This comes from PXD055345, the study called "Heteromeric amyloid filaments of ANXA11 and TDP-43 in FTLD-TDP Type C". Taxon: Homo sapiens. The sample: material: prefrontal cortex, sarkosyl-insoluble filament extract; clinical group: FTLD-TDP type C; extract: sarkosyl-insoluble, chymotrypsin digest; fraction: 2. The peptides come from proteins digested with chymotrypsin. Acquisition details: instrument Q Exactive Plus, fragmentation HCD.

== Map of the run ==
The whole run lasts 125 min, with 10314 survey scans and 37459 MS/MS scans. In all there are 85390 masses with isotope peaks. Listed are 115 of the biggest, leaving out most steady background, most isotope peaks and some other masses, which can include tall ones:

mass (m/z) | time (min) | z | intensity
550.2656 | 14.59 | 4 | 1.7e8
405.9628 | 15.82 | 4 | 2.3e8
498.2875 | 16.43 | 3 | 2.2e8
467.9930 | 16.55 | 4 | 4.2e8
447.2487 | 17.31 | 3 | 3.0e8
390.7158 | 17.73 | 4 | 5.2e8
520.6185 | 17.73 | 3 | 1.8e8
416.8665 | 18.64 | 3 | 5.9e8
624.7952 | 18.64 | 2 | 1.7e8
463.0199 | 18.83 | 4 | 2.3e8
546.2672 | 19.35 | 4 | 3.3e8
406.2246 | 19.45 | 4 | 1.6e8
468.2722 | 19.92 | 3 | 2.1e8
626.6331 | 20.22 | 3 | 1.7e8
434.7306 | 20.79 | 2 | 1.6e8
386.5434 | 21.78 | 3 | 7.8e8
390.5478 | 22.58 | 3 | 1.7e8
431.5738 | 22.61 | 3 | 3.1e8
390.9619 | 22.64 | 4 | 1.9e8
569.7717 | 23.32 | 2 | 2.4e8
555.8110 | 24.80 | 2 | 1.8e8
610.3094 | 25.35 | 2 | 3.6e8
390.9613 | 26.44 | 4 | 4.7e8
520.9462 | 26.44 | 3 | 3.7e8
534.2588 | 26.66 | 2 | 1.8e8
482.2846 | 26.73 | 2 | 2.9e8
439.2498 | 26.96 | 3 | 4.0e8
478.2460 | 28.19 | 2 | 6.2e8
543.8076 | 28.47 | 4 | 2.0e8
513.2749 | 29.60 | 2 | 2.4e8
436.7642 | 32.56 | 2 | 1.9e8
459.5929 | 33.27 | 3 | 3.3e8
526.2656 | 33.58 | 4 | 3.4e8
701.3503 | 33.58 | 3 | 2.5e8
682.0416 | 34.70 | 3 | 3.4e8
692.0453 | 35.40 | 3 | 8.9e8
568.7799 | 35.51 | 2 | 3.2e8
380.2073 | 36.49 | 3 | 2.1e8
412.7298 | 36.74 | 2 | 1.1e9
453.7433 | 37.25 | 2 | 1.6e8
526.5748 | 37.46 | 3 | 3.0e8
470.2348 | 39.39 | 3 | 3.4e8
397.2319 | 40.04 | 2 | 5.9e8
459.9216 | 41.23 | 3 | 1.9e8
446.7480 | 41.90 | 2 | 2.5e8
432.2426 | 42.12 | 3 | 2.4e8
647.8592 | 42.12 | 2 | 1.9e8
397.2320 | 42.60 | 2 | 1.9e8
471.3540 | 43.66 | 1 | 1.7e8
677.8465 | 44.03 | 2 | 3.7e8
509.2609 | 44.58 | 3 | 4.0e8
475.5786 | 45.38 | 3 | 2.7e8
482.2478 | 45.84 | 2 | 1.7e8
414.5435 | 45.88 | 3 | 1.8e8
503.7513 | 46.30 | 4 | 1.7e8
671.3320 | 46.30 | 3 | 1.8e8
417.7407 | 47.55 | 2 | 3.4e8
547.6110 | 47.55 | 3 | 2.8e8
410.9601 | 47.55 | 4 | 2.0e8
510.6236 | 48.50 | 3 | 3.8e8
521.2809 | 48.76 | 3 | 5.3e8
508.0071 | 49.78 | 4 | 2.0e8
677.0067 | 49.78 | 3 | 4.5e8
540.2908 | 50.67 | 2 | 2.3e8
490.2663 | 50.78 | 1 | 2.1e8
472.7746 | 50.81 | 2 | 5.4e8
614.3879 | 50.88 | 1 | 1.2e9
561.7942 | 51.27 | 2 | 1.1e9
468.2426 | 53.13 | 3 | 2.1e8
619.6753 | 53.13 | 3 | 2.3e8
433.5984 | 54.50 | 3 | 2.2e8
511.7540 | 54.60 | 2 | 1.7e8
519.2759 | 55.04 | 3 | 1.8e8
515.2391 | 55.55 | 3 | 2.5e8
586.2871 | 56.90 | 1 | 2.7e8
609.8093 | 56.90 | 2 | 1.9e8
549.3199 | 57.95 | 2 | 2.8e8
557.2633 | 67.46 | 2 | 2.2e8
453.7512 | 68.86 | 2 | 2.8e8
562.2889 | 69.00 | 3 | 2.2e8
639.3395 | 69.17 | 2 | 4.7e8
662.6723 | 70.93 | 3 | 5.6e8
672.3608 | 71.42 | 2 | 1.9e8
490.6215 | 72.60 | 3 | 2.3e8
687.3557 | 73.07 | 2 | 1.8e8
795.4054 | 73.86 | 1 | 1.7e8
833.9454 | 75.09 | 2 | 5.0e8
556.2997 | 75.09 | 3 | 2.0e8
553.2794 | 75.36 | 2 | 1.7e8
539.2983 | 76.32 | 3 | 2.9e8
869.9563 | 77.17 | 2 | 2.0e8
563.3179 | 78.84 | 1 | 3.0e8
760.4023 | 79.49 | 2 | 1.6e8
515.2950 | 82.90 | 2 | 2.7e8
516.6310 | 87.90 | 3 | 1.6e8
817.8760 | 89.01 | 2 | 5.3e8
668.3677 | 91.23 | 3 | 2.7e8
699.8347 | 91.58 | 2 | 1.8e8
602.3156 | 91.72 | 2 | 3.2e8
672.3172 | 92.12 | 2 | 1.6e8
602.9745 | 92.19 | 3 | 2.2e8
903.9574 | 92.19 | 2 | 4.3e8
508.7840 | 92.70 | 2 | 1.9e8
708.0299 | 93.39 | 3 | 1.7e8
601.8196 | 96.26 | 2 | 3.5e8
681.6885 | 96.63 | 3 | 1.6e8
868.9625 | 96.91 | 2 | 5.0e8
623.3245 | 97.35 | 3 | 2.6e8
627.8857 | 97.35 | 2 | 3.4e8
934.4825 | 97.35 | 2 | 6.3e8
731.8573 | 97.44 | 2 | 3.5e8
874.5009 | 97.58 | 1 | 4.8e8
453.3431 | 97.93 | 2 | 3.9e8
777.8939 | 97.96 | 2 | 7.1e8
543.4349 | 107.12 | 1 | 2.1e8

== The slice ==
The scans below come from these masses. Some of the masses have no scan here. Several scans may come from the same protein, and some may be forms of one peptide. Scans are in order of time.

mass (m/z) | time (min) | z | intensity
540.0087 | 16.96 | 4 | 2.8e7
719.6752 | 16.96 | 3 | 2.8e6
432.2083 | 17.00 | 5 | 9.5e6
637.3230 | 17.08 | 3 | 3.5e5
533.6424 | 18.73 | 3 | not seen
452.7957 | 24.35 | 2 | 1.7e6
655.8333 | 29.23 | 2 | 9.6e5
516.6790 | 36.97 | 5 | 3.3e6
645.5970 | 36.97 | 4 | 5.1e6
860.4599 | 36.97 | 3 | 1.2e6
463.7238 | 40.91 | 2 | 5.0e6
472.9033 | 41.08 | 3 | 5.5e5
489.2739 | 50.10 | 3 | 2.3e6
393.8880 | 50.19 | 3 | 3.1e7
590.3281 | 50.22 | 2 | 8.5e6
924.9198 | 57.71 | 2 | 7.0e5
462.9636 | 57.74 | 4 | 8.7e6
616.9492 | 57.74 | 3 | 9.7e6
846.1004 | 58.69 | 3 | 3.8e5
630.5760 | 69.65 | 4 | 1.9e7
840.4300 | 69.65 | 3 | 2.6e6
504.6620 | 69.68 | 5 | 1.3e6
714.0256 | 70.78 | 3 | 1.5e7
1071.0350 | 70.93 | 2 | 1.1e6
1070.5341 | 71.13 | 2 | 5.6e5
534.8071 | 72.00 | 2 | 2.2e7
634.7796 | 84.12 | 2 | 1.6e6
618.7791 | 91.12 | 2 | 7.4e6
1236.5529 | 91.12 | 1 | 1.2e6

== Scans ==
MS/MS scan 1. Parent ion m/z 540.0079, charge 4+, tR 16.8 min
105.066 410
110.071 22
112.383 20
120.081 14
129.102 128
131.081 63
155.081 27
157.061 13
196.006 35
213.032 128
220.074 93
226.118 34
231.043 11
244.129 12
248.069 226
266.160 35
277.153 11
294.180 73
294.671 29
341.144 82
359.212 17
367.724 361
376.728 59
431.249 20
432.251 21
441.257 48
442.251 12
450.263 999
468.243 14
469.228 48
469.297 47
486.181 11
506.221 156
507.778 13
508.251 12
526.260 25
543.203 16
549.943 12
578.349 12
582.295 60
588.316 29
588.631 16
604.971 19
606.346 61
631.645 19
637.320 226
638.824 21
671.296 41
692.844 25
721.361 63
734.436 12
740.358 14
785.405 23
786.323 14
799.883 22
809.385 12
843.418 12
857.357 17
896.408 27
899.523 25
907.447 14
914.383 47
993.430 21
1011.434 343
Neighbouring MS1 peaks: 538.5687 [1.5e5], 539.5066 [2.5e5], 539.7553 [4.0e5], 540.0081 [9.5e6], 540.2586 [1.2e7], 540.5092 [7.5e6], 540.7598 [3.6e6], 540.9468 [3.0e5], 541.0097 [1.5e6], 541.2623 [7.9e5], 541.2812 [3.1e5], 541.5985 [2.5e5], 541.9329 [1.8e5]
Peptide call: SC[+57.0215]PGADKGPASDDPRSKHKF
Posterior probability: 90%
Could also be: none
Protein: Protein kinase C beta type (PRKCB, P05771)
Assigned peaks: immonium H = 110.071, immonium F = 120.081, internal PG = 155.081, a2 = 220.074, internal PGA = 226.118, internal DK = 244.129, b2 = 248.069, internal KH = 266.160, y2-NH3 = 277.153, y2 = 294.180, internal PGAD = 341.144, y7-H2O 2+ = 441.257, y7 2+ = 450.263, internal PASDD = 486.181, y8 2+ = 507.778, internal PGADKG = 526.260, y17 3+ = 604.971, internal PRSKH = 606.346, y18 3+ = 637.320, y12 2+ = 692.844, y13 2+ = 721.361, internal PRSKHK = 734.436, y14 2+ = 785.405, y7 = 899.523

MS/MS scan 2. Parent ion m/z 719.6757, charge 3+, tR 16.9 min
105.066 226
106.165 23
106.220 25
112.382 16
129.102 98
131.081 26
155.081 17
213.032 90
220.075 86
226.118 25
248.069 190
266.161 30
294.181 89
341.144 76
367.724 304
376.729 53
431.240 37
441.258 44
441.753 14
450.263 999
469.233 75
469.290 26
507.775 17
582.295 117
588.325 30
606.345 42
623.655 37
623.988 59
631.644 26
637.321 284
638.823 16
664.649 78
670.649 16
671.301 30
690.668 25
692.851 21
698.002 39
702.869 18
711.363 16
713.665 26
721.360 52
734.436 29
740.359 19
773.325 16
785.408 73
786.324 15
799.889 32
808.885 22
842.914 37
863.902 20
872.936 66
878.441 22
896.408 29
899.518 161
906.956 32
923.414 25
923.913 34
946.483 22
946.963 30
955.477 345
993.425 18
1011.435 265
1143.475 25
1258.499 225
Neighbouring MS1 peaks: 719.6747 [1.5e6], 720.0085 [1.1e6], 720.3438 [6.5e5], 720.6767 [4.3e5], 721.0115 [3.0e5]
Same neutral mass as scan 1, at another charge and at about the same time. The peaks in common include that scan's y2, y7, y7 2+, y8 2+, y12 2+, y13 2+, y14 2+ and y18 3+.
Peptide call: SC[+57.0215]PGADKGPASDDPRSKHKF
Posterior probability: 99%
Could also be: none
Protein: Protein kinase C beta type (PRKCB, P05771)
Assigned peaks: internal PG = 155.081, a2 = 220.075, internal PGA = 226.118, b2 = 248.069, internal KH = 266.161, y2 = 294.181, internal PGAD = 341.144, y3 = 431.240, y7-H2O 2+ = 441.258, y7-NH3 2+ = 441.753, y7 2+ = 450.263, internal PRSK = 469.290, y8 2+ = 507.775, internal PRSKH = 606.345, y18 3+ = 637.321, y19 3+ = 690.668, y12 2+ = 692.851, parent-H2O 3+ = 713.665, y13 2+ = 721.360, internal PRSKHK = 734.436, b8 = 773.325, y14 2+ = 785.408, y15 2+ = 842.914, b17 2+ = 863.902, y16 2+ = 878.441, y7 = 899.518, y17 2+ = 906.956, b10-H2O = 923.414, b18-NH3 2+ = 923.913, y18-H2O 2+ = 946.483, y18-NH3 2+ = 946.963, y18 2+ = 955.477, b12 = 1143.475, b13 = 1258.499

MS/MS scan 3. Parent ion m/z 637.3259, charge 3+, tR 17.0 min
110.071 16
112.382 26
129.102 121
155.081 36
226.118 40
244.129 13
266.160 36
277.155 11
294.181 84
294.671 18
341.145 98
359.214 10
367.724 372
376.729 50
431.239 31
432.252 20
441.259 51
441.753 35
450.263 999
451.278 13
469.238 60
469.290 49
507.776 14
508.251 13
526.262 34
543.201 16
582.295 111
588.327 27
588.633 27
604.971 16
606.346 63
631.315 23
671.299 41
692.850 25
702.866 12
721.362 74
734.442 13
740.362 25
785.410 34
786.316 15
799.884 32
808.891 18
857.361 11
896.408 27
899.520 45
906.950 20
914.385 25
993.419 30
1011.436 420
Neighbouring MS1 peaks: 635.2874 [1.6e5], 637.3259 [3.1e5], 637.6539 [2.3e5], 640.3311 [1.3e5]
Relative to scan 1, this peptide measures about 247.05 Da lighter. The peaks in common include scan 1's y2, y7, y7 2+, y8 2+, y12 2+, y13 2+, y14 2+ and y17 3+.
Peptide call: PGADKGPASDDPRSKHKF
Posterior probability: 90%
Could also be: none
Protein: Protein kinase C beta type (PRKCB, P05771)
Assigned peaks: immonium H = 110.071, b2 = 155.081, b3 = 226.118, internal DK = 244.129, internal KH = 266.160, y2-NH3 = 277.155, y2 = 294.181, b4 = 341.145, y3 = 431.239, y7-H2O 2+ = 441.259, y7-NH3 2+ = 441.753, y7 2+ = 450.263, b5 = 469.238, internal PRSK = 469.290, y8 2+ = 507.776, b6-H2O = 508.251, b6 = 526.262, y17 3+ = 604.971, internal PRSKH = 606.346, parent-H2O 3+ = 631.315, y12 2+ = 692.850, y13 2+ = 721.362, internal PRSKHK = 734.442, b15 2+ = 740.362, y14 2+ = 785.410, b16-H2O 2+ = 799.884, b16 2+ = 808.891, b10 = 896.408, y7 = 899.520, y17 2+ = 906.950, b11-H2O = 993.419, b11 = 1011.436

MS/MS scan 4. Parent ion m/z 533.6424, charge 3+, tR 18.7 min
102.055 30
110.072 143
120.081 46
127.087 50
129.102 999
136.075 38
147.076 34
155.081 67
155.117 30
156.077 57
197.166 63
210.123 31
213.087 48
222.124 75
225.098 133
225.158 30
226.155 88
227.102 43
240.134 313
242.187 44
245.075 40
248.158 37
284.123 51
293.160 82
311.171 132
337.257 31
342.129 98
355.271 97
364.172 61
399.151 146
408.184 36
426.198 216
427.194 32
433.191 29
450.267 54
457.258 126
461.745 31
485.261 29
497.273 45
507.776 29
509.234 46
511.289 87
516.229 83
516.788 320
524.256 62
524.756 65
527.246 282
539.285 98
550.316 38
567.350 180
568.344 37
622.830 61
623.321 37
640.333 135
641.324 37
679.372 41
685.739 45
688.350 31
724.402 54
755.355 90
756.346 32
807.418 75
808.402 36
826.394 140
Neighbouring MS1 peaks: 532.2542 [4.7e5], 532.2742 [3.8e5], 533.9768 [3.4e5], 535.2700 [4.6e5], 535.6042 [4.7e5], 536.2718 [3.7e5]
Peptide call: KLIPDPKSESKQKT
Posterior probability: 90%
Could also be: none
Protein: Protein kinase C beta type (PRKCB, P05771)
Assigned peaks: y1-H2O = 102.055, b2-NH3 = 225.158, b2 = 242.187, y2 = 248.158, b3-H2O = 337.257, b3 = 355.271, y9-H2O 2+ = 507.776, y9 2+ = 516.788, b5-NH3 = 550.316, b5 = 567.350, y11 2+ = 622.830, y12 2+ = 679.372, y7 = 807.418

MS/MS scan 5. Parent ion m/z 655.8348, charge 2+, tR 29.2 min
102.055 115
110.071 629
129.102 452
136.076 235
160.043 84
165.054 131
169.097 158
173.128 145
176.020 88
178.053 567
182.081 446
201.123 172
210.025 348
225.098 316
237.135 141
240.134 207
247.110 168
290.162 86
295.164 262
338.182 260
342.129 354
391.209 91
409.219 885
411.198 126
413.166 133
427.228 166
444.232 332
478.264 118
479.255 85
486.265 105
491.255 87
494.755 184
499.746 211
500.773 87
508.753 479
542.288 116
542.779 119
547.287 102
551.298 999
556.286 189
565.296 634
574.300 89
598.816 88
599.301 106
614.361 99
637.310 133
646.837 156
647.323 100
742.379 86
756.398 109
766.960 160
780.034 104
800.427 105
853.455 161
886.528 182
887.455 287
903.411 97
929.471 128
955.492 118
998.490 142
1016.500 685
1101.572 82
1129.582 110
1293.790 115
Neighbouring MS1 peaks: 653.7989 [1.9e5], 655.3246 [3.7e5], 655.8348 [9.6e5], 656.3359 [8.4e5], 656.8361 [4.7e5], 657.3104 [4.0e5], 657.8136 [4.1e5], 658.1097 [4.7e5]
Peptide call: LSERKGTDELY
Posterior probability: 99%
Could also be: none
Protein: Protein kinase C beta type (PRKCB, P05771)
Assigned peaks: immonium E = 102.055, immonium Y = 136.076, a2 = 173.128, y1 = 182.081, b2 = 201.123, y2 = 295.164, b8 2+ = 444.232, b4 = 486.265, y8 2+ = 491.255, b9-H2O 2+ = 499.746, b9 2+ = 508.753, b10-H2O 2+ = 556.286, b10 2+ = 565.296, b5 = 614.361, parent-NH3 2+ = 647.323, b8 = 887.455, b9-H2O = 998.490, b9 = 1016.500, b10 = 1129.582

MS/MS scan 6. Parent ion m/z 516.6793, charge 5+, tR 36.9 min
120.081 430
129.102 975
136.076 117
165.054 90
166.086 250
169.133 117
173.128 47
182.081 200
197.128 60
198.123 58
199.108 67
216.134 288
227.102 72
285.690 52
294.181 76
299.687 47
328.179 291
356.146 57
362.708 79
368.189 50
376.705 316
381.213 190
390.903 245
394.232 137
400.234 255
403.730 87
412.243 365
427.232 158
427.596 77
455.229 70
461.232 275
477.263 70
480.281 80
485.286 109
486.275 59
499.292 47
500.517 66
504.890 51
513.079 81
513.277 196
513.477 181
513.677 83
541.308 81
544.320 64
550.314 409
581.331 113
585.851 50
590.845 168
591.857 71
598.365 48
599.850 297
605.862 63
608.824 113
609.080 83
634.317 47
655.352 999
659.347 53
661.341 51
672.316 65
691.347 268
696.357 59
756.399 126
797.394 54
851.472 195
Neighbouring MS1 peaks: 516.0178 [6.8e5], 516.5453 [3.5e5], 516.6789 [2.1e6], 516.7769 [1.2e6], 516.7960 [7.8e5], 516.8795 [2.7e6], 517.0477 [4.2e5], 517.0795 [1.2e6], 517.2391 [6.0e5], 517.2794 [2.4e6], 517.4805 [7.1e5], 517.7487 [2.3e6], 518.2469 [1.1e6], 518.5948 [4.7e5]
Peptide call: ERAKISQGTKVPEEKTTN[+0.9840]TVSKF
Posterior probability: 98%
Could also be: none
Protein: Protein kinase C beta type (PRKCB, P05771)
Assigned peaks: immonium F = 120.081, y1 = 166.086, y2 = 294.181, b5 2+ = 299.687, internal PEE = 356.146, y3 = 381.213, b11 3+ = 400.234, b8-NH3 2+ = 427.232, y12 3+ = 461.232, b9-H2O 2+ = 477.263, y4 = 480.281, b4 = 485.286, parent-H2O 5+ = 513.079, parent-NH3 5+ = 513.277, parent-NH3 5+ isotope = 513.477, parent-NH3 5+ 2nd isotope = 513.677, b10-H2O 2+ = 541.308, b10 2+ = 550.314, y5 = 581.331, b11-H2O 2+ = 590.845, b5 = 598.365, b11 2+ = 599.850, y18 3+ = 661.341, y12 2+ = 691.347, y6 = 696.357

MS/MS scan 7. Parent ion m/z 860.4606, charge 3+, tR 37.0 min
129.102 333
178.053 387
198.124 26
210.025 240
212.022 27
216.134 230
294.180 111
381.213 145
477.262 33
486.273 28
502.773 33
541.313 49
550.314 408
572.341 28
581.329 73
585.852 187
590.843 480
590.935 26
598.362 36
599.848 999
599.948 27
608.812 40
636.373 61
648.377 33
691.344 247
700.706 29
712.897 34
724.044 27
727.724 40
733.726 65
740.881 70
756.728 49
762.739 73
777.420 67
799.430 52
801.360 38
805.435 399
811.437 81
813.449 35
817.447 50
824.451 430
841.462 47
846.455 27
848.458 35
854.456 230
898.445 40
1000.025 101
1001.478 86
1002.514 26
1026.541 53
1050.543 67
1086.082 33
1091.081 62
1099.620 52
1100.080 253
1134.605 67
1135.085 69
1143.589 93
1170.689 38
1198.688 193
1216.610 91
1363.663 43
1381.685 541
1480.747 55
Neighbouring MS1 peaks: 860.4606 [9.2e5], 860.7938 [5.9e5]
The same neutral mass as scan 6, in a different charge state and at about the same time. Recurring here: scan 6's b5, b10 2+, b11 2+, y2, y3, y5 and y12 2+.
Peptide call: ERAKISQGTKVPEEKTTN[+0.9840]TVSKF
Posterior probability: 95%
Could also be: none
Protein: Protein kinase C beta type (PRKCB, P05771)
Assigned peaks: internal SK-H2O = 198.124, internal SK = 216.134, y2 = 294.180, y3 = 381.213, b9-H2O 2+ = 477.262, b9 2+ = 486.273, b10-H2O 2+ = 541.313, b10 2+ = 550.314, y5 = 581.329, b11-H2O 2+ = 590.843, b5 = 598.362, b11 2+ = 599.848, b12 2+ = 648.377, y12 2+ = 691.344, b13 2+ = 712.897, y13 2+ = 740.881, b14 2+ = 777.420, b7 = 813.449, y22 3+ = 817.447, b15 2+ = 841.462, y15-H2O 2+ = 846.455, parent-H2O 3+ = 854.456, y8 = 898.445, b18 2+ = 1000.025, y9 = 1026.541, b19 2+ = 1050.543, b20-H2O 2+ = 1091.081, b10 = 1099.620, b20 2+ = 1100.080, b21-H2O 2+ = 1134.605, b21-NH3 2+ = 1135.085, b21 2+ = 1143.589, a11 = 1170.689, b11 = 1198.688, y12-H2O = 1363.663, y12 = 1381.685, y13 = 1480.747

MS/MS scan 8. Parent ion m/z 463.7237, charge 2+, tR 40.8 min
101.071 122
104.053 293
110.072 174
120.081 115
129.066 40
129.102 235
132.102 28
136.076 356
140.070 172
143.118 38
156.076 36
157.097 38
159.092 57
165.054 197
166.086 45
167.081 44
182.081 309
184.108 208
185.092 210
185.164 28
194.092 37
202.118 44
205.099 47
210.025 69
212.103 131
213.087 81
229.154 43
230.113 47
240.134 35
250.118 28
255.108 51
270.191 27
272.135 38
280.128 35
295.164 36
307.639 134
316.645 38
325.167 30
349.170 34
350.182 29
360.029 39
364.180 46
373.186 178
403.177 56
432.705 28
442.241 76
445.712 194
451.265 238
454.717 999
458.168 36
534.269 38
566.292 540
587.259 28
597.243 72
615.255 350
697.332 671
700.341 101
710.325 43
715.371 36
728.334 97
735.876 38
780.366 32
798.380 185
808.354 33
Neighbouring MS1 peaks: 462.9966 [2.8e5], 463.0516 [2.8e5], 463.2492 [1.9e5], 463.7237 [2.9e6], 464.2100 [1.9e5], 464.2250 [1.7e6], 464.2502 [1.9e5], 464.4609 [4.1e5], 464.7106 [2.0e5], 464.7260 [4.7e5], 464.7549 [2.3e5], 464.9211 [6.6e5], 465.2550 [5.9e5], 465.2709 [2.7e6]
Peptide call: QTMDRLY
Posterior probability: 99%
Could also be: none
Protein: Protein kinase C beta type (PRKCB, P05771)
Assigned peaks: a1 = 101.071, immonium M = 104.053, immonium Y = 136.076, y1 = 182.081, a2 = 202.118, b2-H2O = 212.103, b2-NH3 = 213.087, b2 = 230.113, internal RL = 270.191, internal DR = 272.135, y2 = 295.164, b5-H2O 2+ = 307.639, b5 2+ = 316.645, y5 2+ = 349.170, b6-H2O 2+ = 364.180, b6 2+ = 373.186, internal MDR = 403.177, y3 = 451.265, parent-H2O 2+ = 454.717, b4-H2O = 458.168, y4 = 566.292, b5-NH3 = 615.255, y5 = 697.332, b6-NH3 = 728.334, y6-H2O = 780.366, y6 = 798.380

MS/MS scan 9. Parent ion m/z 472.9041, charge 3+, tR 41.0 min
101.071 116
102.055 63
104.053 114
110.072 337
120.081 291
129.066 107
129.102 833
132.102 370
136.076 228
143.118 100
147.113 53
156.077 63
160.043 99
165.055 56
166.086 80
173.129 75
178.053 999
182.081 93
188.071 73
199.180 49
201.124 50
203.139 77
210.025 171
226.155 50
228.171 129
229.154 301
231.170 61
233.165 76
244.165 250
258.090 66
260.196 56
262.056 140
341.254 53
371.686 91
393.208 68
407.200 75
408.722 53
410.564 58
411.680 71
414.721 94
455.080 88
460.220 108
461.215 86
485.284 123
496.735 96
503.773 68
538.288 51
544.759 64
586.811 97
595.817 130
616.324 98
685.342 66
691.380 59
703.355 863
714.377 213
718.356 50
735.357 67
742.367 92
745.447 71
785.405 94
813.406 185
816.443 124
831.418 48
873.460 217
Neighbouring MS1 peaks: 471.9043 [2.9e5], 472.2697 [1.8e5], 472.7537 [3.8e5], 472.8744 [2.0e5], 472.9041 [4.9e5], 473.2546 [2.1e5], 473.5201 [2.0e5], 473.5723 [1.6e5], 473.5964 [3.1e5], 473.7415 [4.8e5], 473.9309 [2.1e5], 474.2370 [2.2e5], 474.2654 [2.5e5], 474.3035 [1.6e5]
Peptide call: QSIMEHNVAYPK
Posterior probability: 80%
Could also be: another sequence or form - 20%
Protein: Protein kinase C beta type (PRKCB, P05771), if the peptide is right
Assigned peaks: a1 = 101.071, immonium E = 102.055, immonium M = 104.053, immonium H = 110.072, y1-H2O = 129.102, immonium Y = 136.076, y1 = 147.113, y2-H2O = 226.155, y2 = 244.165, b7-H2O 2+ = 411.680, y7 2+ = 414.721, b4 = 460.220, b8-H2O 2+ = 461.215, b9-H2O 2+ = 496.735, y9 2+ = 544.759, y6 = 691.380

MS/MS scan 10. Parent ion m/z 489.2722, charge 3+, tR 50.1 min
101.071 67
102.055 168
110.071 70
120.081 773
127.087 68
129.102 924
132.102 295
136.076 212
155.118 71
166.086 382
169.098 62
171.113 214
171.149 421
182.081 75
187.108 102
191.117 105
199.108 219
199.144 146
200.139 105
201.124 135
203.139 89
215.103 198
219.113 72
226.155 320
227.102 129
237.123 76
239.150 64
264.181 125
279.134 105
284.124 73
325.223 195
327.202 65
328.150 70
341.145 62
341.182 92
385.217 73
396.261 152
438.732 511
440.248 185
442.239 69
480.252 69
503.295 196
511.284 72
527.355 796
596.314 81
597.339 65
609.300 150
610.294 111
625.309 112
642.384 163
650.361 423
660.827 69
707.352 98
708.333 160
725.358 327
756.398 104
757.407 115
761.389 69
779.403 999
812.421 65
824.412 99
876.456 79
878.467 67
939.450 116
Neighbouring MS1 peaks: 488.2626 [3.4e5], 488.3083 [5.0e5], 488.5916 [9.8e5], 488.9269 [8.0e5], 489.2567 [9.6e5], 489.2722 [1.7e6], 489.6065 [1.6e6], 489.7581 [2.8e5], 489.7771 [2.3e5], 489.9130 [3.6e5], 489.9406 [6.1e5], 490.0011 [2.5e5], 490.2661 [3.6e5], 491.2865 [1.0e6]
Peptide call: AKGQGPGEVDPKVAL
Posterior probability: 99%
Could also be: none
Protein: NADH dehydrogenase [ubiquinone] 1 beta subcomplex subunit 7 (NDUFB7, P17568)
Assigned peaks: immonium Q = 101.071, immonium E = 102.055, b3-H2O 2+ = 120.081, y1 = 132.102, b2 = 200.139, y2 = 203.139, b3-H2O = 239.150, y5 2+ = 264.181, internal PGE = 284.124, internal PKV = 325.223, internal GPGE = 341.145, internal DPK = 341.182, b4 = 385.217, internal PKVA = 396.261, internal VDPK = 440.248, b5 = 442.239, y5 = 527.355, b7 = 596.314, y6 = 642.384, b8-H2O = 707.352, b8-NH3 = 708.333, b8 = 725.358, b10 = 939.450

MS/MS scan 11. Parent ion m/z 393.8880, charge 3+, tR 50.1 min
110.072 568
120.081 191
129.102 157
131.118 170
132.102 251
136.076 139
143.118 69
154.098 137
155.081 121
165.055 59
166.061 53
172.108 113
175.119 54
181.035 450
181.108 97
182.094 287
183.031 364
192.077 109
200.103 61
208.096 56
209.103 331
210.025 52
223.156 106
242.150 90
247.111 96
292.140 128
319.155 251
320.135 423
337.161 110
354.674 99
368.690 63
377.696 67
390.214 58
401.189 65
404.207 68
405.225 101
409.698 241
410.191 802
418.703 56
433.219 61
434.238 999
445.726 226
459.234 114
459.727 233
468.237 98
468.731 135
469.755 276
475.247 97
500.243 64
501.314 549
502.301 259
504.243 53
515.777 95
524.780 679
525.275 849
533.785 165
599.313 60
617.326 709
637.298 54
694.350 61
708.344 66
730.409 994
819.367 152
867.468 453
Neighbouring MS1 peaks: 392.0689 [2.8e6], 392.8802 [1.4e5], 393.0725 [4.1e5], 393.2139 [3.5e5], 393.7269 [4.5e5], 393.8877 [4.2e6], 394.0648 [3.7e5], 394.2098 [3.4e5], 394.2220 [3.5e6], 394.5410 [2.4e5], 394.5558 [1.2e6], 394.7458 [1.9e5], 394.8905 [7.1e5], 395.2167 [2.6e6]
Peptide call: IQAHIDRDVL
Posterior probability: 99%
Could also be: none
Protein: Protein kinase C beta type (PRKCB, P05771)
Assigned peaks: immonium H = 110.072, y1 = 132.102, internal QA-CO = 172.108, internal AH-CO = 181.108, internal QA = 200.103, internal AH = 209.103, b2 = 242.150, internal QAH = 337.161, b4-NH3 = 433.219, y7 2+ = 434.238, y8 2+ = 469.755, b8 2+ = 475.247, internal IDRD = 500.243, y4 = 502.301, b9-H2O 2+ = 515.777, b9 2+ = 524.780, y9-NH3 2+ = 525.275, y9 2+ = 533.785, y5-H2O = 599.313, y5 = 617.326, y6 = 730.409, y7 = 867.468

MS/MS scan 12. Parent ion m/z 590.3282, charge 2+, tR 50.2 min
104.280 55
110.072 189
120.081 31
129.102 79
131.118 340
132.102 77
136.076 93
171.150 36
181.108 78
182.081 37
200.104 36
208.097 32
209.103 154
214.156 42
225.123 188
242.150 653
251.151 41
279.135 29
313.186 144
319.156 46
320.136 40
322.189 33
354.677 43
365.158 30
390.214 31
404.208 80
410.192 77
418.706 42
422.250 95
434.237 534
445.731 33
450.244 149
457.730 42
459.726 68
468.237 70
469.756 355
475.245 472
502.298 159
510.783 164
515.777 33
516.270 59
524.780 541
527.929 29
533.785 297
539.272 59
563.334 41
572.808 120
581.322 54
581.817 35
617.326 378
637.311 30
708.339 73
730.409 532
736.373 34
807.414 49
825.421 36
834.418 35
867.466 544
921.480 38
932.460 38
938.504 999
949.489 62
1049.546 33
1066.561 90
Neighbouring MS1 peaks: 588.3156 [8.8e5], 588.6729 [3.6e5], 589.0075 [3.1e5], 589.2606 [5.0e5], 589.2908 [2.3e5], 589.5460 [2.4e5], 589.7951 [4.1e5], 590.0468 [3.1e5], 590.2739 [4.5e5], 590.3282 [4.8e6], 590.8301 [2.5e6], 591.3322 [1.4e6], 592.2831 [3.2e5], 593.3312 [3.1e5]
Same neutral mass as scan 11, in a different charge state and at about the same time. Recurring here: scan 11's y1, y4, y5, y6, y7, y7 2+, y8 2+ and y9 2+.
Peptide call: IQAHIDRDVL
Posterior probability: 99%
Could also be: none
Protein: Protein kinase C beta type (PRKCB, P05771)
Assigned peaks: immonium H = 110.072, y1 = 132.102, internal AH-CO = 181.108, internal QA = 200.104, internal AH = 209.103, a2 = 214.156, b2-NH3 = 225.123, b2 = 242.150, internal HI = 251.151, b3 = 313.186, internal AHI = 322.189, a4 = 422.250, y7 2+ = 434.237, b4 = 450.244, y8 2+ = 469.756, b8 2+ = 475.245, y4 = 502.298, b9-H2O 2+ = 515.777, b9-NH3 2+ = 516.270, b9 2+ = 524.780, y9 2+ = 533.785, b5 = 563.334, parent-H2O 2+ = 581.322, parent-NH3 2+ = 581.817, y5 = 617.326, y6 = 730.409, y7 = 867.466, y8-NH3 = 921.480, b8-NH3 = 932.460, y8 = 938.504, b8 = 949.489, y9-NH3 = 1049.546, y9 = 1066.561

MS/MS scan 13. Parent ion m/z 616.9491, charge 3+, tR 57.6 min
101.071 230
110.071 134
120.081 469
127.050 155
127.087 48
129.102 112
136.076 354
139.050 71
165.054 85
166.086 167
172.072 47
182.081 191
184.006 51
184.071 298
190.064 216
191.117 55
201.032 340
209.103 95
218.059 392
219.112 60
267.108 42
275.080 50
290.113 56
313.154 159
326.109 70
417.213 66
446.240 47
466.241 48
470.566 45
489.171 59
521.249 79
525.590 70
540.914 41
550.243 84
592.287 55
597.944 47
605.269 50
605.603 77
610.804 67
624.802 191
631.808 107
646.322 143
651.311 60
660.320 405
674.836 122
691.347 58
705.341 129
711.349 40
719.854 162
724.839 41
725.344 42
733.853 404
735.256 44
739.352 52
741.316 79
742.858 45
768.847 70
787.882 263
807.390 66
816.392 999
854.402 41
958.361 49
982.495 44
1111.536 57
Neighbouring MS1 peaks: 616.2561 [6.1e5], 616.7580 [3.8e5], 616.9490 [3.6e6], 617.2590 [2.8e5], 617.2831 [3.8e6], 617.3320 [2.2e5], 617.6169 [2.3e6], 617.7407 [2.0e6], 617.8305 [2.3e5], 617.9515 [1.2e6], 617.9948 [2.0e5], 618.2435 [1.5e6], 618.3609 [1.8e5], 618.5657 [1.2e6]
Peptide call: GC[+57.0215]GPEGERDIKEHAFF
Posterior probability: 99%
Could also be: none
Protein: Protein kinase C beta type (PRKCB, P05771)
Assigned peaks: immonium H = 110.071, immonium F = 120.081, y1 = 166.086, a2 = 190.064, internal AF-CO = 191.117, internal HA = 209.103, b2 = 218.059, internal AF = 219.112, internal EH = 267.108, b3 = 275.080, y2 = 313.154, y7 2+ = 446.240, internal KEHA = 466.241, y4 = 521.249, y13 3+ = 525.590, y15 3+ = 597.944, y10 2+ = 646.322, y11 2+ = 674.836, y12 2+ = 739.352, b14 2+ = 768.847, y13 2+ = 787.882, y14-H2O 2+ = 807.390, y14 2+ = 816.392, b9 = 958.361

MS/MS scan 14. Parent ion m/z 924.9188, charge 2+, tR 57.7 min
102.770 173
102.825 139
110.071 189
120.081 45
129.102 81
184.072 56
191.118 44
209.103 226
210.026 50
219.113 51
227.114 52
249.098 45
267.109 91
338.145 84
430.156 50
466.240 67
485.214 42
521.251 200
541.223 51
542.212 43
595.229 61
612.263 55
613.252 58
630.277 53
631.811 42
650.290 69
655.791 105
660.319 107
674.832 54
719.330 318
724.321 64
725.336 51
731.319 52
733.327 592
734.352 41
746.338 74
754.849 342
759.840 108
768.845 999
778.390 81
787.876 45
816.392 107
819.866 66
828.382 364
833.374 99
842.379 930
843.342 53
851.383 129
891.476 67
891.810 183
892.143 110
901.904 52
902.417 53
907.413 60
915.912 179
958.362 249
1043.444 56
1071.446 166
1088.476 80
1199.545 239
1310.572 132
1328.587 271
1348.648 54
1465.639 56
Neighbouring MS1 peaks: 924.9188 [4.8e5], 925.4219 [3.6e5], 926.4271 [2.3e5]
The same neutral mass as scan 13, at another charge and at about the same time. The peaks in common include that scan's b9, b14 2+, y4, y11 2+, y13 2+ and y14 2+.
Peptide call: GC[+57.0215]GPEGERDIKEHAFF
Posterior probability: 99%
Could also be: none
Protein: Protein kinase C beta type (PRKCB, P05771)
Assigned peaks: immonium H = 110.071, immonium F = 120.081, internal AF-CO = 191.118, internal HA = 209.103, internal AF = 219.113, internal EH-H2O = 249.098, internal EH = 267.109, internal EHA = 338.145, internal KEHA = 466.240, internal EHAF = 485.214, y4 = 521.251, y5 = 650.290, b12-H2O 2+ = 655.791, y11 2+ = 674.832, b13-H2O 2+ = 724.321, b13 2+ = 733.327, b14-H2O 2+ = 759.840, b14 2+ = 768.845, y6 = 778.390, y13 2+ = 787.876, y14 2+ = 816.392, b15-H2O 2+ = 833.374, b15 2+ = 842.379, b8 = 843.342, y7 = 891.476, parent-H2O 2+ = 915.912, b9 = 958.362, b10 = 1071.446, b11 = 1199.545, b12-H2O = 1310.572, b12 = 1328.587, y11 = 1348.648, b13 = 1465.639

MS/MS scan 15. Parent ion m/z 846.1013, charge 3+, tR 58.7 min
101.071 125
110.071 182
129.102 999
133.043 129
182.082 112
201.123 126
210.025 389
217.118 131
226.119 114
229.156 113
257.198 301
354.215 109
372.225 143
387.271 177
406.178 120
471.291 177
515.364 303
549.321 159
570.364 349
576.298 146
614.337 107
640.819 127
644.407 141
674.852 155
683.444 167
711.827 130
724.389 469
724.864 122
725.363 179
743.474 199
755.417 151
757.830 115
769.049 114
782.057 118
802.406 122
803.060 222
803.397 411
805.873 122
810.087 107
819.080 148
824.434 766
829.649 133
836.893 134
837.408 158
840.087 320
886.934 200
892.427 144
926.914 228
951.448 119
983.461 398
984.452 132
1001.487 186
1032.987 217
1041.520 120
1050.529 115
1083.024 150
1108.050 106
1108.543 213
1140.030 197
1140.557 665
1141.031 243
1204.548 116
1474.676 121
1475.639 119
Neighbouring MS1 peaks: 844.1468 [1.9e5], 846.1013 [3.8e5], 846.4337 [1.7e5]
Peptide call: KKDVVIQDDDVEC[+57.0215]TM[+15.9949]VEKRVL with an M+1 precursor
Posterior probability: 99%
Could also be: none
Protein: Protein kinase C beta type (PRKCB, P05771) (or a close relative)
Assigned peaks: immonium Q = 101.071, b2 2+ = 129.102, immonium C(cam) = 133.043, b2 = 257.198, b3-H2O = 354.215, b3 = 372.225, y3 = 387.271, b4 = 471.291, y4 = 515.364, b5 = 570.364, y9 2+ = 576.298, y10 2+ = 640.819, y5 = 644.407, b6 = 683.444, y6 = 743.474, y20 3+ = 803.060, y20 3+ isotope = 803.397, parent-CH4SO 3+ = 824.434, parent-NH3 3+ = 840.087, y15 2+ = 926.914, y16 2+ = 983.461, y17 2+ = 1032.987, y19-CH4SO 2+ = 1108.050, y19-CH4SO 2+ isotope = 1108.543, y19 2+ = 1140.030

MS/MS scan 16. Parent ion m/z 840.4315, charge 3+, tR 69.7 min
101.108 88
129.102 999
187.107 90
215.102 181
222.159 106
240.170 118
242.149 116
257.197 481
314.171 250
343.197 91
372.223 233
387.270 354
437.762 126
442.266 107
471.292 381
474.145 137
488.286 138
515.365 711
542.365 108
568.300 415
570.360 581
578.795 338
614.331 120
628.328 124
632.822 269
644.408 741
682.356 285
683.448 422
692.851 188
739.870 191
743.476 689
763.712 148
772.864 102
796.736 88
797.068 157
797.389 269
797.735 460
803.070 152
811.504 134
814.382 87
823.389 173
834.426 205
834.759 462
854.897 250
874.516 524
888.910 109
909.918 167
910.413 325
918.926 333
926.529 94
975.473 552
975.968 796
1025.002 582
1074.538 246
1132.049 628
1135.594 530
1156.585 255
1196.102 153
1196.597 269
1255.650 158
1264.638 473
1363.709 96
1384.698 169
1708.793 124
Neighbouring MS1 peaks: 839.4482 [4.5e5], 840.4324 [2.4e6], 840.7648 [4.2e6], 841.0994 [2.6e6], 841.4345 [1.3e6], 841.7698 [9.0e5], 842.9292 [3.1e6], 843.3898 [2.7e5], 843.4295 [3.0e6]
Peptide call: KKDVVIQDDDVEC[+57.0215]TMVEKRVL
Posterior probability: 99%
Could also be: none
Protein: Protein kinase C beta type (PRKCB, P05771) (or a close relative)
Assigned peaks: a1 = 101.108, b2 2+ = 129.102, internal DV-CO = 187.107, internal DV = 215.102, b2-NH3 = 240.170, internal IQ = 242.149, b2 = 257.197, internal DVV = 314.171, internal KDV = 343.197, b3 = 372.223, y3 = 387.270, y7 2+ = 437.762, internal KDVV = 442.266, b4 = 471.292, internal QDDD = 474.145, y8 2+ = 488.286, y4 = 515.365, a5 = 542.365, y9 2+ = 568.300, b5 = 570.360, b10 2+ = 578.795, b11 2+ = 628.328, y10 2+ = 632.822, y5 = 644.408, y11 2+ = 682.356, b6 = 683.448, b12 2+ = 692.851, y12 2+ = 739.870, y6 = 743.476, b13 2+ = 772.864, y13 2+ = 797.389, y20 3+ = 797.735, b7 = 811.504, b14-H2O 2+ = 814.382, b14 2+ = 823.389, parent-H2O 3+ = 834.426, parent-NH3 3+ = 834.759, y14 2+ = 854.897, y7 = 874.516, b15 2+ = 888.910, y15-H2O 2+ = 909.918, y15-NH3 2+ = 910.413, y15 2+ = 918.926, b8 = 926.529, y16 2+ = 975.473, y16 2+ isotope = 975.968, y17 2+ = 1025.002, y18 2+ = 1074.538, y19 2+ = 1132.049, y9 = 1135.594, b10 = 1156.585, y20 2+ = 1196.102, y20 2+ isotope = 1196.597, b11 = 1255.650, y10 = 1264.638, y11 = 1363.709, b12 = 1384.698, y14 = 1708.793

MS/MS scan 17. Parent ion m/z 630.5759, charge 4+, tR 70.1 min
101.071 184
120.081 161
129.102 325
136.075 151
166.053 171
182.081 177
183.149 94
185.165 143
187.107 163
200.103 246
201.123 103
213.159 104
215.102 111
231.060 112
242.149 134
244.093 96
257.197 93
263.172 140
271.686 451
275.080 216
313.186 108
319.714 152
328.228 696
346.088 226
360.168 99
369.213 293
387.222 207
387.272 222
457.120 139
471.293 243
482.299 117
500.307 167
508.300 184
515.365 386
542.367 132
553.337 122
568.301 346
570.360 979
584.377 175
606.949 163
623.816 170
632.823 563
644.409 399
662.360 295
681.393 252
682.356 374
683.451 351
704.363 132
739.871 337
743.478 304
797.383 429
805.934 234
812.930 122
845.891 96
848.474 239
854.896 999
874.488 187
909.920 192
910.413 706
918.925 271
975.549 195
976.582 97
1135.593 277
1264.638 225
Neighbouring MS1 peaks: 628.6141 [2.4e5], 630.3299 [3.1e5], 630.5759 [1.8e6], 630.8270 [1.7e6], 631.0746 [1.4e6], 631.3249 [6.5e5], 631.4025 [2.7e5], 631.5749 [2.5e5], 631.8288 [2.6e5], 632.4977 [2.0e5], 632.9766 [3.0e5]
The same neutral mass as scan 16, in a different charge state and at about the same time. Shared peaks include scan 16's y9 2+, y10, y10 2+, y11 2+, y12 2+, y13 2+, y14 2+ and y15 2+.
Peptide call: KKDVVIQDDDVEC[+57.0215]TMVEKRVL
Posterior probability: 99%
Could also be: none
Protein: Protein kinase C beta type (PRKCB, P05771) (or a close relative)
Assigned peaks: immonium Q = 101.071, b2 2+ = 129.102, internal DV-CO = 187.107, y2-H2O = 213.159, internal DV = 215.102, internal DD = 231.060, internal IQ = 242.149, internal QD = 244.093, b2 = 257.197, internal DDD = 346.088, y3 = 387.272, b4 = 471.293, y4 = 515.365, a5 = 542.367, b5-NH3 = 553.337, y9 2+ = 568.301, b5 = 570.360, y10-H2O 2+ = 623.816, y10 2+ = 632.823, y5 = 644.409, y11 2+ = 682.356, y12 2+ = 739.871, y6 = 743.478, y13 2+ = 797.383, y14-H2O 2+ = 845.891, y14 2+ = 854.896, y15-H2O 2+ = 909.920, y15-NH3 2+ = 910.413, y15 2+ = 918.925, y9 = 1135.593, y10 = 1264.638

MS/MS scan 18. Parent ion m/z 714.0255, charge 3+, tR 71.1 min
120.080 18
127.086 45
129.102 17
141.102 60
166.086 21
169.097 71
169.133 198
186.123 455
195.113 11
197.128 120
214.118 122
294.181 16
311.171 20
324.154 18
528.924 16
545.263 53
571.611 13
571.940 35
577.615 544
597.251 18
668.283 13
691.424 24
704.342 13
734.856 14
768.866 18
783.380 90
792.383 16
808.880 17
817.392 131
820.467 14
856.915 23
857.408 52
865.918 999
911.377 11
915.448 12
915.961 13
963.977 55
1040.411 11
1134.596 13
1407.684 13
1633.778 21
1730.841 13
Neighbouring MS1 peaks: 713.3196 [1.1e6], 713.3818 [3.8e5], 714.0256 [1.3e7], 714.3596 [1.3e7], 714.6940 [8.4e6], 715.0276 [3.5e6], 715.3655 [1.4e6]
Peptide call: NVPVPPEGSEANEELRQKF
Posterior probability: 99%
Could also be: none
Protein: Protein kinase C beta type (PRKCB, P05771)
Assigned peaks: immonium F = 120.080, y1 = 166.086, internal VP-CO = 169.133, a2 = 186.123, internal PP = 195.113, internal VP = 197.128, b2 = 214.118, y2 = 294.181, b3 = 311.171, internal PPE = 324.154, internal PPEGSE = 597.251, y5 = 691.424, y12 2+ = 704.342, y13 2+ = 768.866, y14-NH3 2+ = 808.880, y14 2+ = 817.392, y6 = 820.467, y15-H2O 2+ = 856.915, y15-NH3 2+ = 857.408, y15 2+ = 865.918, y16 2+ = 915.448, y17 2+ = 963.977, y9 = 1134.596, y12 = 1407.684, y14 = 1633.778, y15 = 1730.841

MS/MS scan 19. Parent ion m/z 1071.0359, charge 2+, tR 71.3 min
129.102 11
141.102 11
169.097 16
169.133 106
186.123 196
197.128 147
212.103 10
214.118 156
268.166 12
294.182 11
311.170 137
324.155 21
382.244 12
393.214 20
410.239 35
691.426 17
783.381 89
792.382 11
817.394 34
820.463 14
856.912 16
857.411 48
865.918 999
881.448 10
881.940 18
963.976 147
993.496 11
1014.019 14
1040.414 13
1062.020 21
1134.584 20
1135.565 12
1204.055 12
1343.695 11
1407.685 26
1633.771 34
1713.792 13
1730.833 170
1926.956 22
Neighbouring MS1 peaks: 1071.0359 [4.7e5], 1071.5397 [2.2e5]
Peptide call: NVPVPPEGSEANEELRQKF with an M+1 precursor
Posterior probability: 99%
Could also be: none
Protein: Protein kinase C beta type (PRKCB, P05771)
Assigned peaks: internal VP-CO = 169.133, a2 = 186.123, internal VP = 197.128, b2 = 214.118, y2 = 294.182, b3 = 311.170, internal PPE = 324.155, a4 = 382.244, b4-NH3 = 393.214, b4 = 410.239, y5 = 691.426, y14 2+ = 817.394, y6 = 820.463, y15-H2O 2+ = 856.912, y15-NH3 2+ = 857.411, y15 2+ = 865.918, y17 2+ = 963.976, parent-NH3 2+ = 1062.020, y9 = 1134.584, y12 = 1407.685, y14 = 1633.771, y15-NH3 = 1713.792, y15 = 1730.833, y17 = 1926.956

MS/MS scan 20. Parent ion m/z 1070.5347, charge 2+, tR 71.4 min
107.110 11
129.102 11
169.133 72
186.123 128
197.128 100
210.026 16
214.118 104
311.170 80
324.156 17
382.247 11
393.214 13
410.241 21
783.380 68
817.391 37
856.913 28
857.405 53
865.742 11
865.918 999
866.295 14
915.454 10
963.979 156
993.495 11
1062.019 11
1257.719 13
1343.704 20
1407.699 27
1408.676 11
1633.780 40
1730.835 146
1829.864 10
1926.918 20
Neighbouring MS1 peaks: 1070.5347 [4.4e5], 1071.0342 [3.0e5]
The same neutral mass as scan 18, at another charge and at about the same time. Recurring here: scan 18's b2, b3, y14, y14 2+, y15, y15 2+, y16 2+ and y17 2+.
Peptide call: NVPVPPEGSEANEELRQKF
Posterior probability: 90%
Could also be: none
Protein: Protein kinase C beta type (PRKCB, P05771)
Assigned peaks: internal VP-CO = 169.133, a2 = 186.123, internal VP = 197.128, b2 = 214.118, b3 = 311.170, internal PPE = 324.156, a4 = 382.247, b4-NH3 = 393.214, b4 = 410.241, y14 2+ = 817.391, y15-H2O 2+ = 856.913, y15-NH3 2+ = 857.405, y15 2+ = 865.918, y16 2+ = 915.454, y17 2+ = 963.979, parent-NH3 2+ = 1062.019, y14 = 1633.780, y15 = 1730.835, b17-NH3 = 1829.864

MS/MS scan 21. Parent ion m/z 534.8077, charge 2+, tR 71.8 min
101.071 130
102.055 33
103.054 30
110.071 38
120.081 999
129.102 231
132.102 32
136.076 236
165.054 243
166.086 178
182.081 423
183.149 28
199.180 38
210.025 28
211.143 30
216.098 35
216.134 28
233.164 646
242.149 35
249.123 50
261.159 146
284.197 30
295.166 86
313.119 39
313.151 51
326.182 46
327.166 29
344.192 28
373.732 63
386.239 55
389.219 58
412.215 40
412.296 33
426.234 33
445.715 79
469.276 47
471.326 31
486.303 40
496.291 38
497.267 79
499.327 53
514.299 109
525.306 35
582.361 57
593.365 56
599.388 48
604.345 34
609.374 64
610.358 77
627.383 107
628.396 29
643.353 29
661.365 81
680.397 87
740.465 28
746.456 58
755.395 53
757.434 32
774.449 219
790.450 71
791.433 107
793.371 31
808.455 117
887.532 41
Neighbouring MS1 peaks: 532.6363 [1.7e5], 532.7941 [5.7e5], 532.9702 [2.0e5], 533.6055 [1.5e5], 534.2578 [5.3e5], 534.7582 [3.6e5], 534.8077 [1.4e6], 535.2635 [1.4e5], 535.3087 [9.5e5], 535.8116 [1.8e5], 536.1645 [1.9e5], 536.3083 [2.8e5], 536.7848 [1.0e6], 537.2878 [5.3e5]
Peptide call: FLQSKGIIY
Posterior probability: 99%
Could also be: none
Protein: Protein kinase C beta type (PRKCB, P05771)
Assigned peaks: immonium Q = 101.071, immonium F = 120.081, immonium Y = 136.076, y1 = 182.081, internal QS = 216.098, internal SK = 216.134, a2 = 233.164, internal LQ = 242.149, b2 = 261.159, internal GII = 284.197, y2 = 295.166, internal QSK-H2O = 326.182, internal QSK = 344.192, internal SKGI = 386.239, b3 = 389.219, y5 = 593.365, b5 = 604.345, b6-H2O = 643.353, b6 = 661.365, y6 = 680.397, a7 = 746.456, b7 = 774.449, y7-H2O = 790.450, y7-NH3 = 791.433, y7 = 808.455, b8 = 887.532

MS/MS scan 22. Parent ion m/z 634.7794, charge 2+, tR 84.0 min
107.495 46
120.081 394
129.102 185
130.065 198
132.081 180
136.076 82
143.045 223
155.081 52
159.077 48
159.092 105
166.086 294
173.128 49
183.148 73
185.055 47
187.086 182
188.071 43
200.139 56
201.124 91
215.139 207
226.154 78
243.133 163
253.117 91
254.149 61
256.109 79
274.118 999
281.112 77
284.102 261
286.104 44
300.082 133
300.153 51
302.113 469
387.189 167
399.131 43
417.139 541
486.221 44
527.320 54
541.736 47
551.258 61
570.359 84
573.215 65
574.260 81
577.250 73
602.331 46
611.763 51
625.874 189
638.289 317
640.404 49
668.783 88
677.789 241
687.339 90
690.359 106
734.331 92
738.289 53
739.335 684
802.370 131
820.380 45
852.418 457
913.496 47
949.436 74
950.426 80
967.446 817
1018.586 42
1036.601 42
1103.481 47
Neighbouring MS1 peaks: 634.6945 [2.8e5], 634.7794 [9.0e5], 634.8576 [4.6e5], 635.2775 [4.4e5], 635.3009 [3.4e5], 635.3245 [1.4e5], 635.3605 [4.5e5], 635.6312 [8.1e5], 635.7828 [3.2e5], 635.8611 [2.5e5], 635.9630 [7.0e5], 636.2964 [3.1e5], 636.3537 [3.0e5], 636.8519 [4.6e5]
Peptide call: DWDLTSRNDF
Posterior probability: 99%
Could also be: none
Protein: Protein kinase C beta type (PRKCB, P05771)
Assigned peaks: immonium F = 120.081, immonium W = 159.092, y1 = 166.086, internal LT = 215.139, a2 = 274.118, y2 = 281.112, b2-H2O = 284.102, b2 = 302.113, b3-H2O = 399.131, b3 = 417.139, y4 = 551.258, y5 = 638.289, y6 = 739.335, y7 = 852.418, y8-H2O = 949.436, y8-NH3 = 950.426, y8 = 967.446, b9 = 1103.481

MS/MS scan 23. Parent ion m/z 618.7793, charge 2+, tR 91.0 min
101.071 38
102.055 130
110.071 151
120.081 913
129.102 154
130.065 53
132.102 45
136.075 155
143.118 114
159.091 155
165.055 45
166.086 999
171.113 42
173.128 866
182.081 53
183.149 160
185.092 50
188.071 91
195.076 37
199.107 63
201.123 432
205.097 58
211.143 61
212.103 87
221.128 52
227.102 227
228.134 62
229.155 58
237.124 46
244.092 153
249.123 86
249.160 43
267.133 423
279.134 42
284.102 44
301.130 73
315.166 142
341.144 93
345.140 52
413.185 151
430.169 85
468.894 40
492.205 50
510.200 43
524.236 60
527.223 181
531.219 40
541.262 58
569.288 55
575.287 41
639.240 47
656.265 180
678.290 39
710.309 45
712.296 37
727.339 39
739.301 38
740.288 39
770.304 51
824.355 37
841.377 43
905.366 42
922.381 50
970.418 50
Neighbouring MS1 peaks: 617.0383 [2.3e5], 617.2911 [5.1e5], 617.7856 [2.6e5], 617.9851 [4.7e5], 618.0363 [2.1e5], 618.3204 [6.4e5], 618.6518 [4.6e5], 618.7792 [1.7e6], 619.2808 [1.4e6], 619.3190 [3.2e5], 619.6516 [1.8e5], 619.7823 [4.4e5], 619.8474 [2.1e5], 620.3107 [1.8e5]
Peptide call: SLNPEWNETF
Posterior probability: 99%
Could also be: none
Protein: Protein kinase C beta type (PRKCB, P05771)
Assigned peaks: immonium E = 102.055, immonium F = 120.081, immonium W = 159.091, y1 = 166.086, a2 = 173.128, internal PE-CO = 199.107, b2 = 201.123, internal NP = 212.103, internal PE = 227.102, internal LN = 228.134, internal NE = 244.092, y2-H2O = 249.123, y2 = 267.133, internal WN = 301.130, b3 = 315.166, internal NPE = 341.144, internal NET = 345.140, internal EWN = 430.169, y4-H2O = 492.205, b5-NH3 = 524.236, internal NPEW = 527.223, internal WNET = 531.219, b5 = 541.262, internal PEWNE = 656.265, y5-H2O = 678.290, b6-NH3 = 710.309, b6 = 727.339, b7-NH3 = 824.355, b7 = 841.377, y7-NH3 = 905.366, b8 = 970.418

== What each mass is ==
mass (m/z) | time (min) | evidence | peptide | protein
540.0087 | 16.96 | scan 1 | SC[+57.0215]PGADKGPASDDPRSKHKF | PRKCB
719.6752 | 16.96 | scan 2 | SC[+57.0215]PGADKGPASDDPRSKHKF | PRKCB
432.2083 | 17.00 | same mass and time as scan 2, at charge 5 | SC[+57.0215]PGADKGPASDDPRSKHKF | PRKCB
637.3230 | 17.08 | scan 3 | PGADKGPASDDPRSKHKF | PRKCB
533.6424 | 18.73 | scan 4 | KLIPDPKSESKQKT | PRKCB
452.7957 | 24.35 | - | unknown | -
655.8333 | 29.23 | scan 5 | LSERKGTDELY | PRKCB
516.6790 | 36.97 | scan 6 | ERAKISQGTKVPEEKTTN[+0.9840]TVSKF | PRKCB
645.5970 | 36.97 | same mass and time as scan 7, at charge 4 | ERAKISQGTKVPEEKTTN[+0.9840]TVSKF | PRKCB
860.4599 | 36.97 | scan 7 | ERAKISQGTKVPEEKTTN[+0.9840]TVSKF | PRKCB
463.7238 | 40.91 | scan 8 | QTMDRLY | PRKCB
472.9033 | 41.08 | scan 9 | QSIMEHNVAYPK (uncertain) | PRKCB, if the peptide is right
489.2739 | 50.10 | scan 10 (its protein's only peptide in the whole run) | AKGQGPGEVDPKVAL | NDUFB7 (rests on one peptide)
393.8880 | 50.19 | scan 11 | IQAHIDRDVL | PRKCB
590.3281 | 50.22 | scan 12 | IQAHIDRDVL | PRKCB
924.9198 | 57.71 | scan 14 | GC[+57.0215]GPEGERDIKEHAFF | PRKCB
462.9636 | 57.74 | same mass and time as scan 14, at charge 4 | GC[+57.0215]GPEGERDIKEHAFF | PRKCB
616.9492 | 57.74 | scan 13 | GC[+57.0215]GPEGERDIKEHAFF | PRKCB
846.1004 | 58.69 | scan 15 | KKDVVIQDDDVEC[+57.0215]TM[+15.9949]VEKRVL with an M+1 precursor | PRKCB (or a close relative)
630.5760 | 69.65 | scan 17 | KKDVVIQDDDVEC[+57.0215]TMVEKRVL | PRKCB (or a close relative)
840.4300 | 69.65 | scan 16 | KKDVVIQDDDVEC[+57.0215]TMVEKRVL | PRKCB (or a close relative)
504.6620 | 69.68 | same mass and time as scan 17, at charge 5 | KKDVVIQDDDVEC[+57.0215]TMVEKRVL | PRKCB (or a close relative)
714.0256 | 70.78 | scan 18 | NVPVPPEGSEANEELRQKF | PRKCB
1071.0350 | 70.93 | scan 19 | NVPVPPEGSEANEELRQKF with an M+1 precursor | PRKCB
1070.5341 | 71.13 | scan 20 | NVPVPPEGSEANEELRQKF | PRKCB
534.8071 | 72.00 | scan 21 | FLQSKGIIY | PRKCB
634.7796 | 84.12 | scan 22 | DWDLTSRNDF | PRKCB
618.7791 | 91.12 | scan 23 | SLNPEWNETF | PRKCB
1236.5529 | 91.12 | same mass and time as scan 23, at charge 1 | SLNPEWNETF | PRKCB

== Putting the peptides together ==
- Scans 1, 2, 3, 4, 5, 6, 7, 8, 11, 12, 13, 14, 15, 16, 17, 18, 19, 20, 21, 22 and 23: 13 peptides of Protein kinase C beta type (PRKCB, P05771). These scans cover residues 85-104, 164-173, 199-212, 218-227, 246-255, 287-328, 358-368, 374-394, 411-417, 456-464 and 585-600 of its 671 residues. 1 of the peptides could also come from a close relative. Scan 9 may belong here too.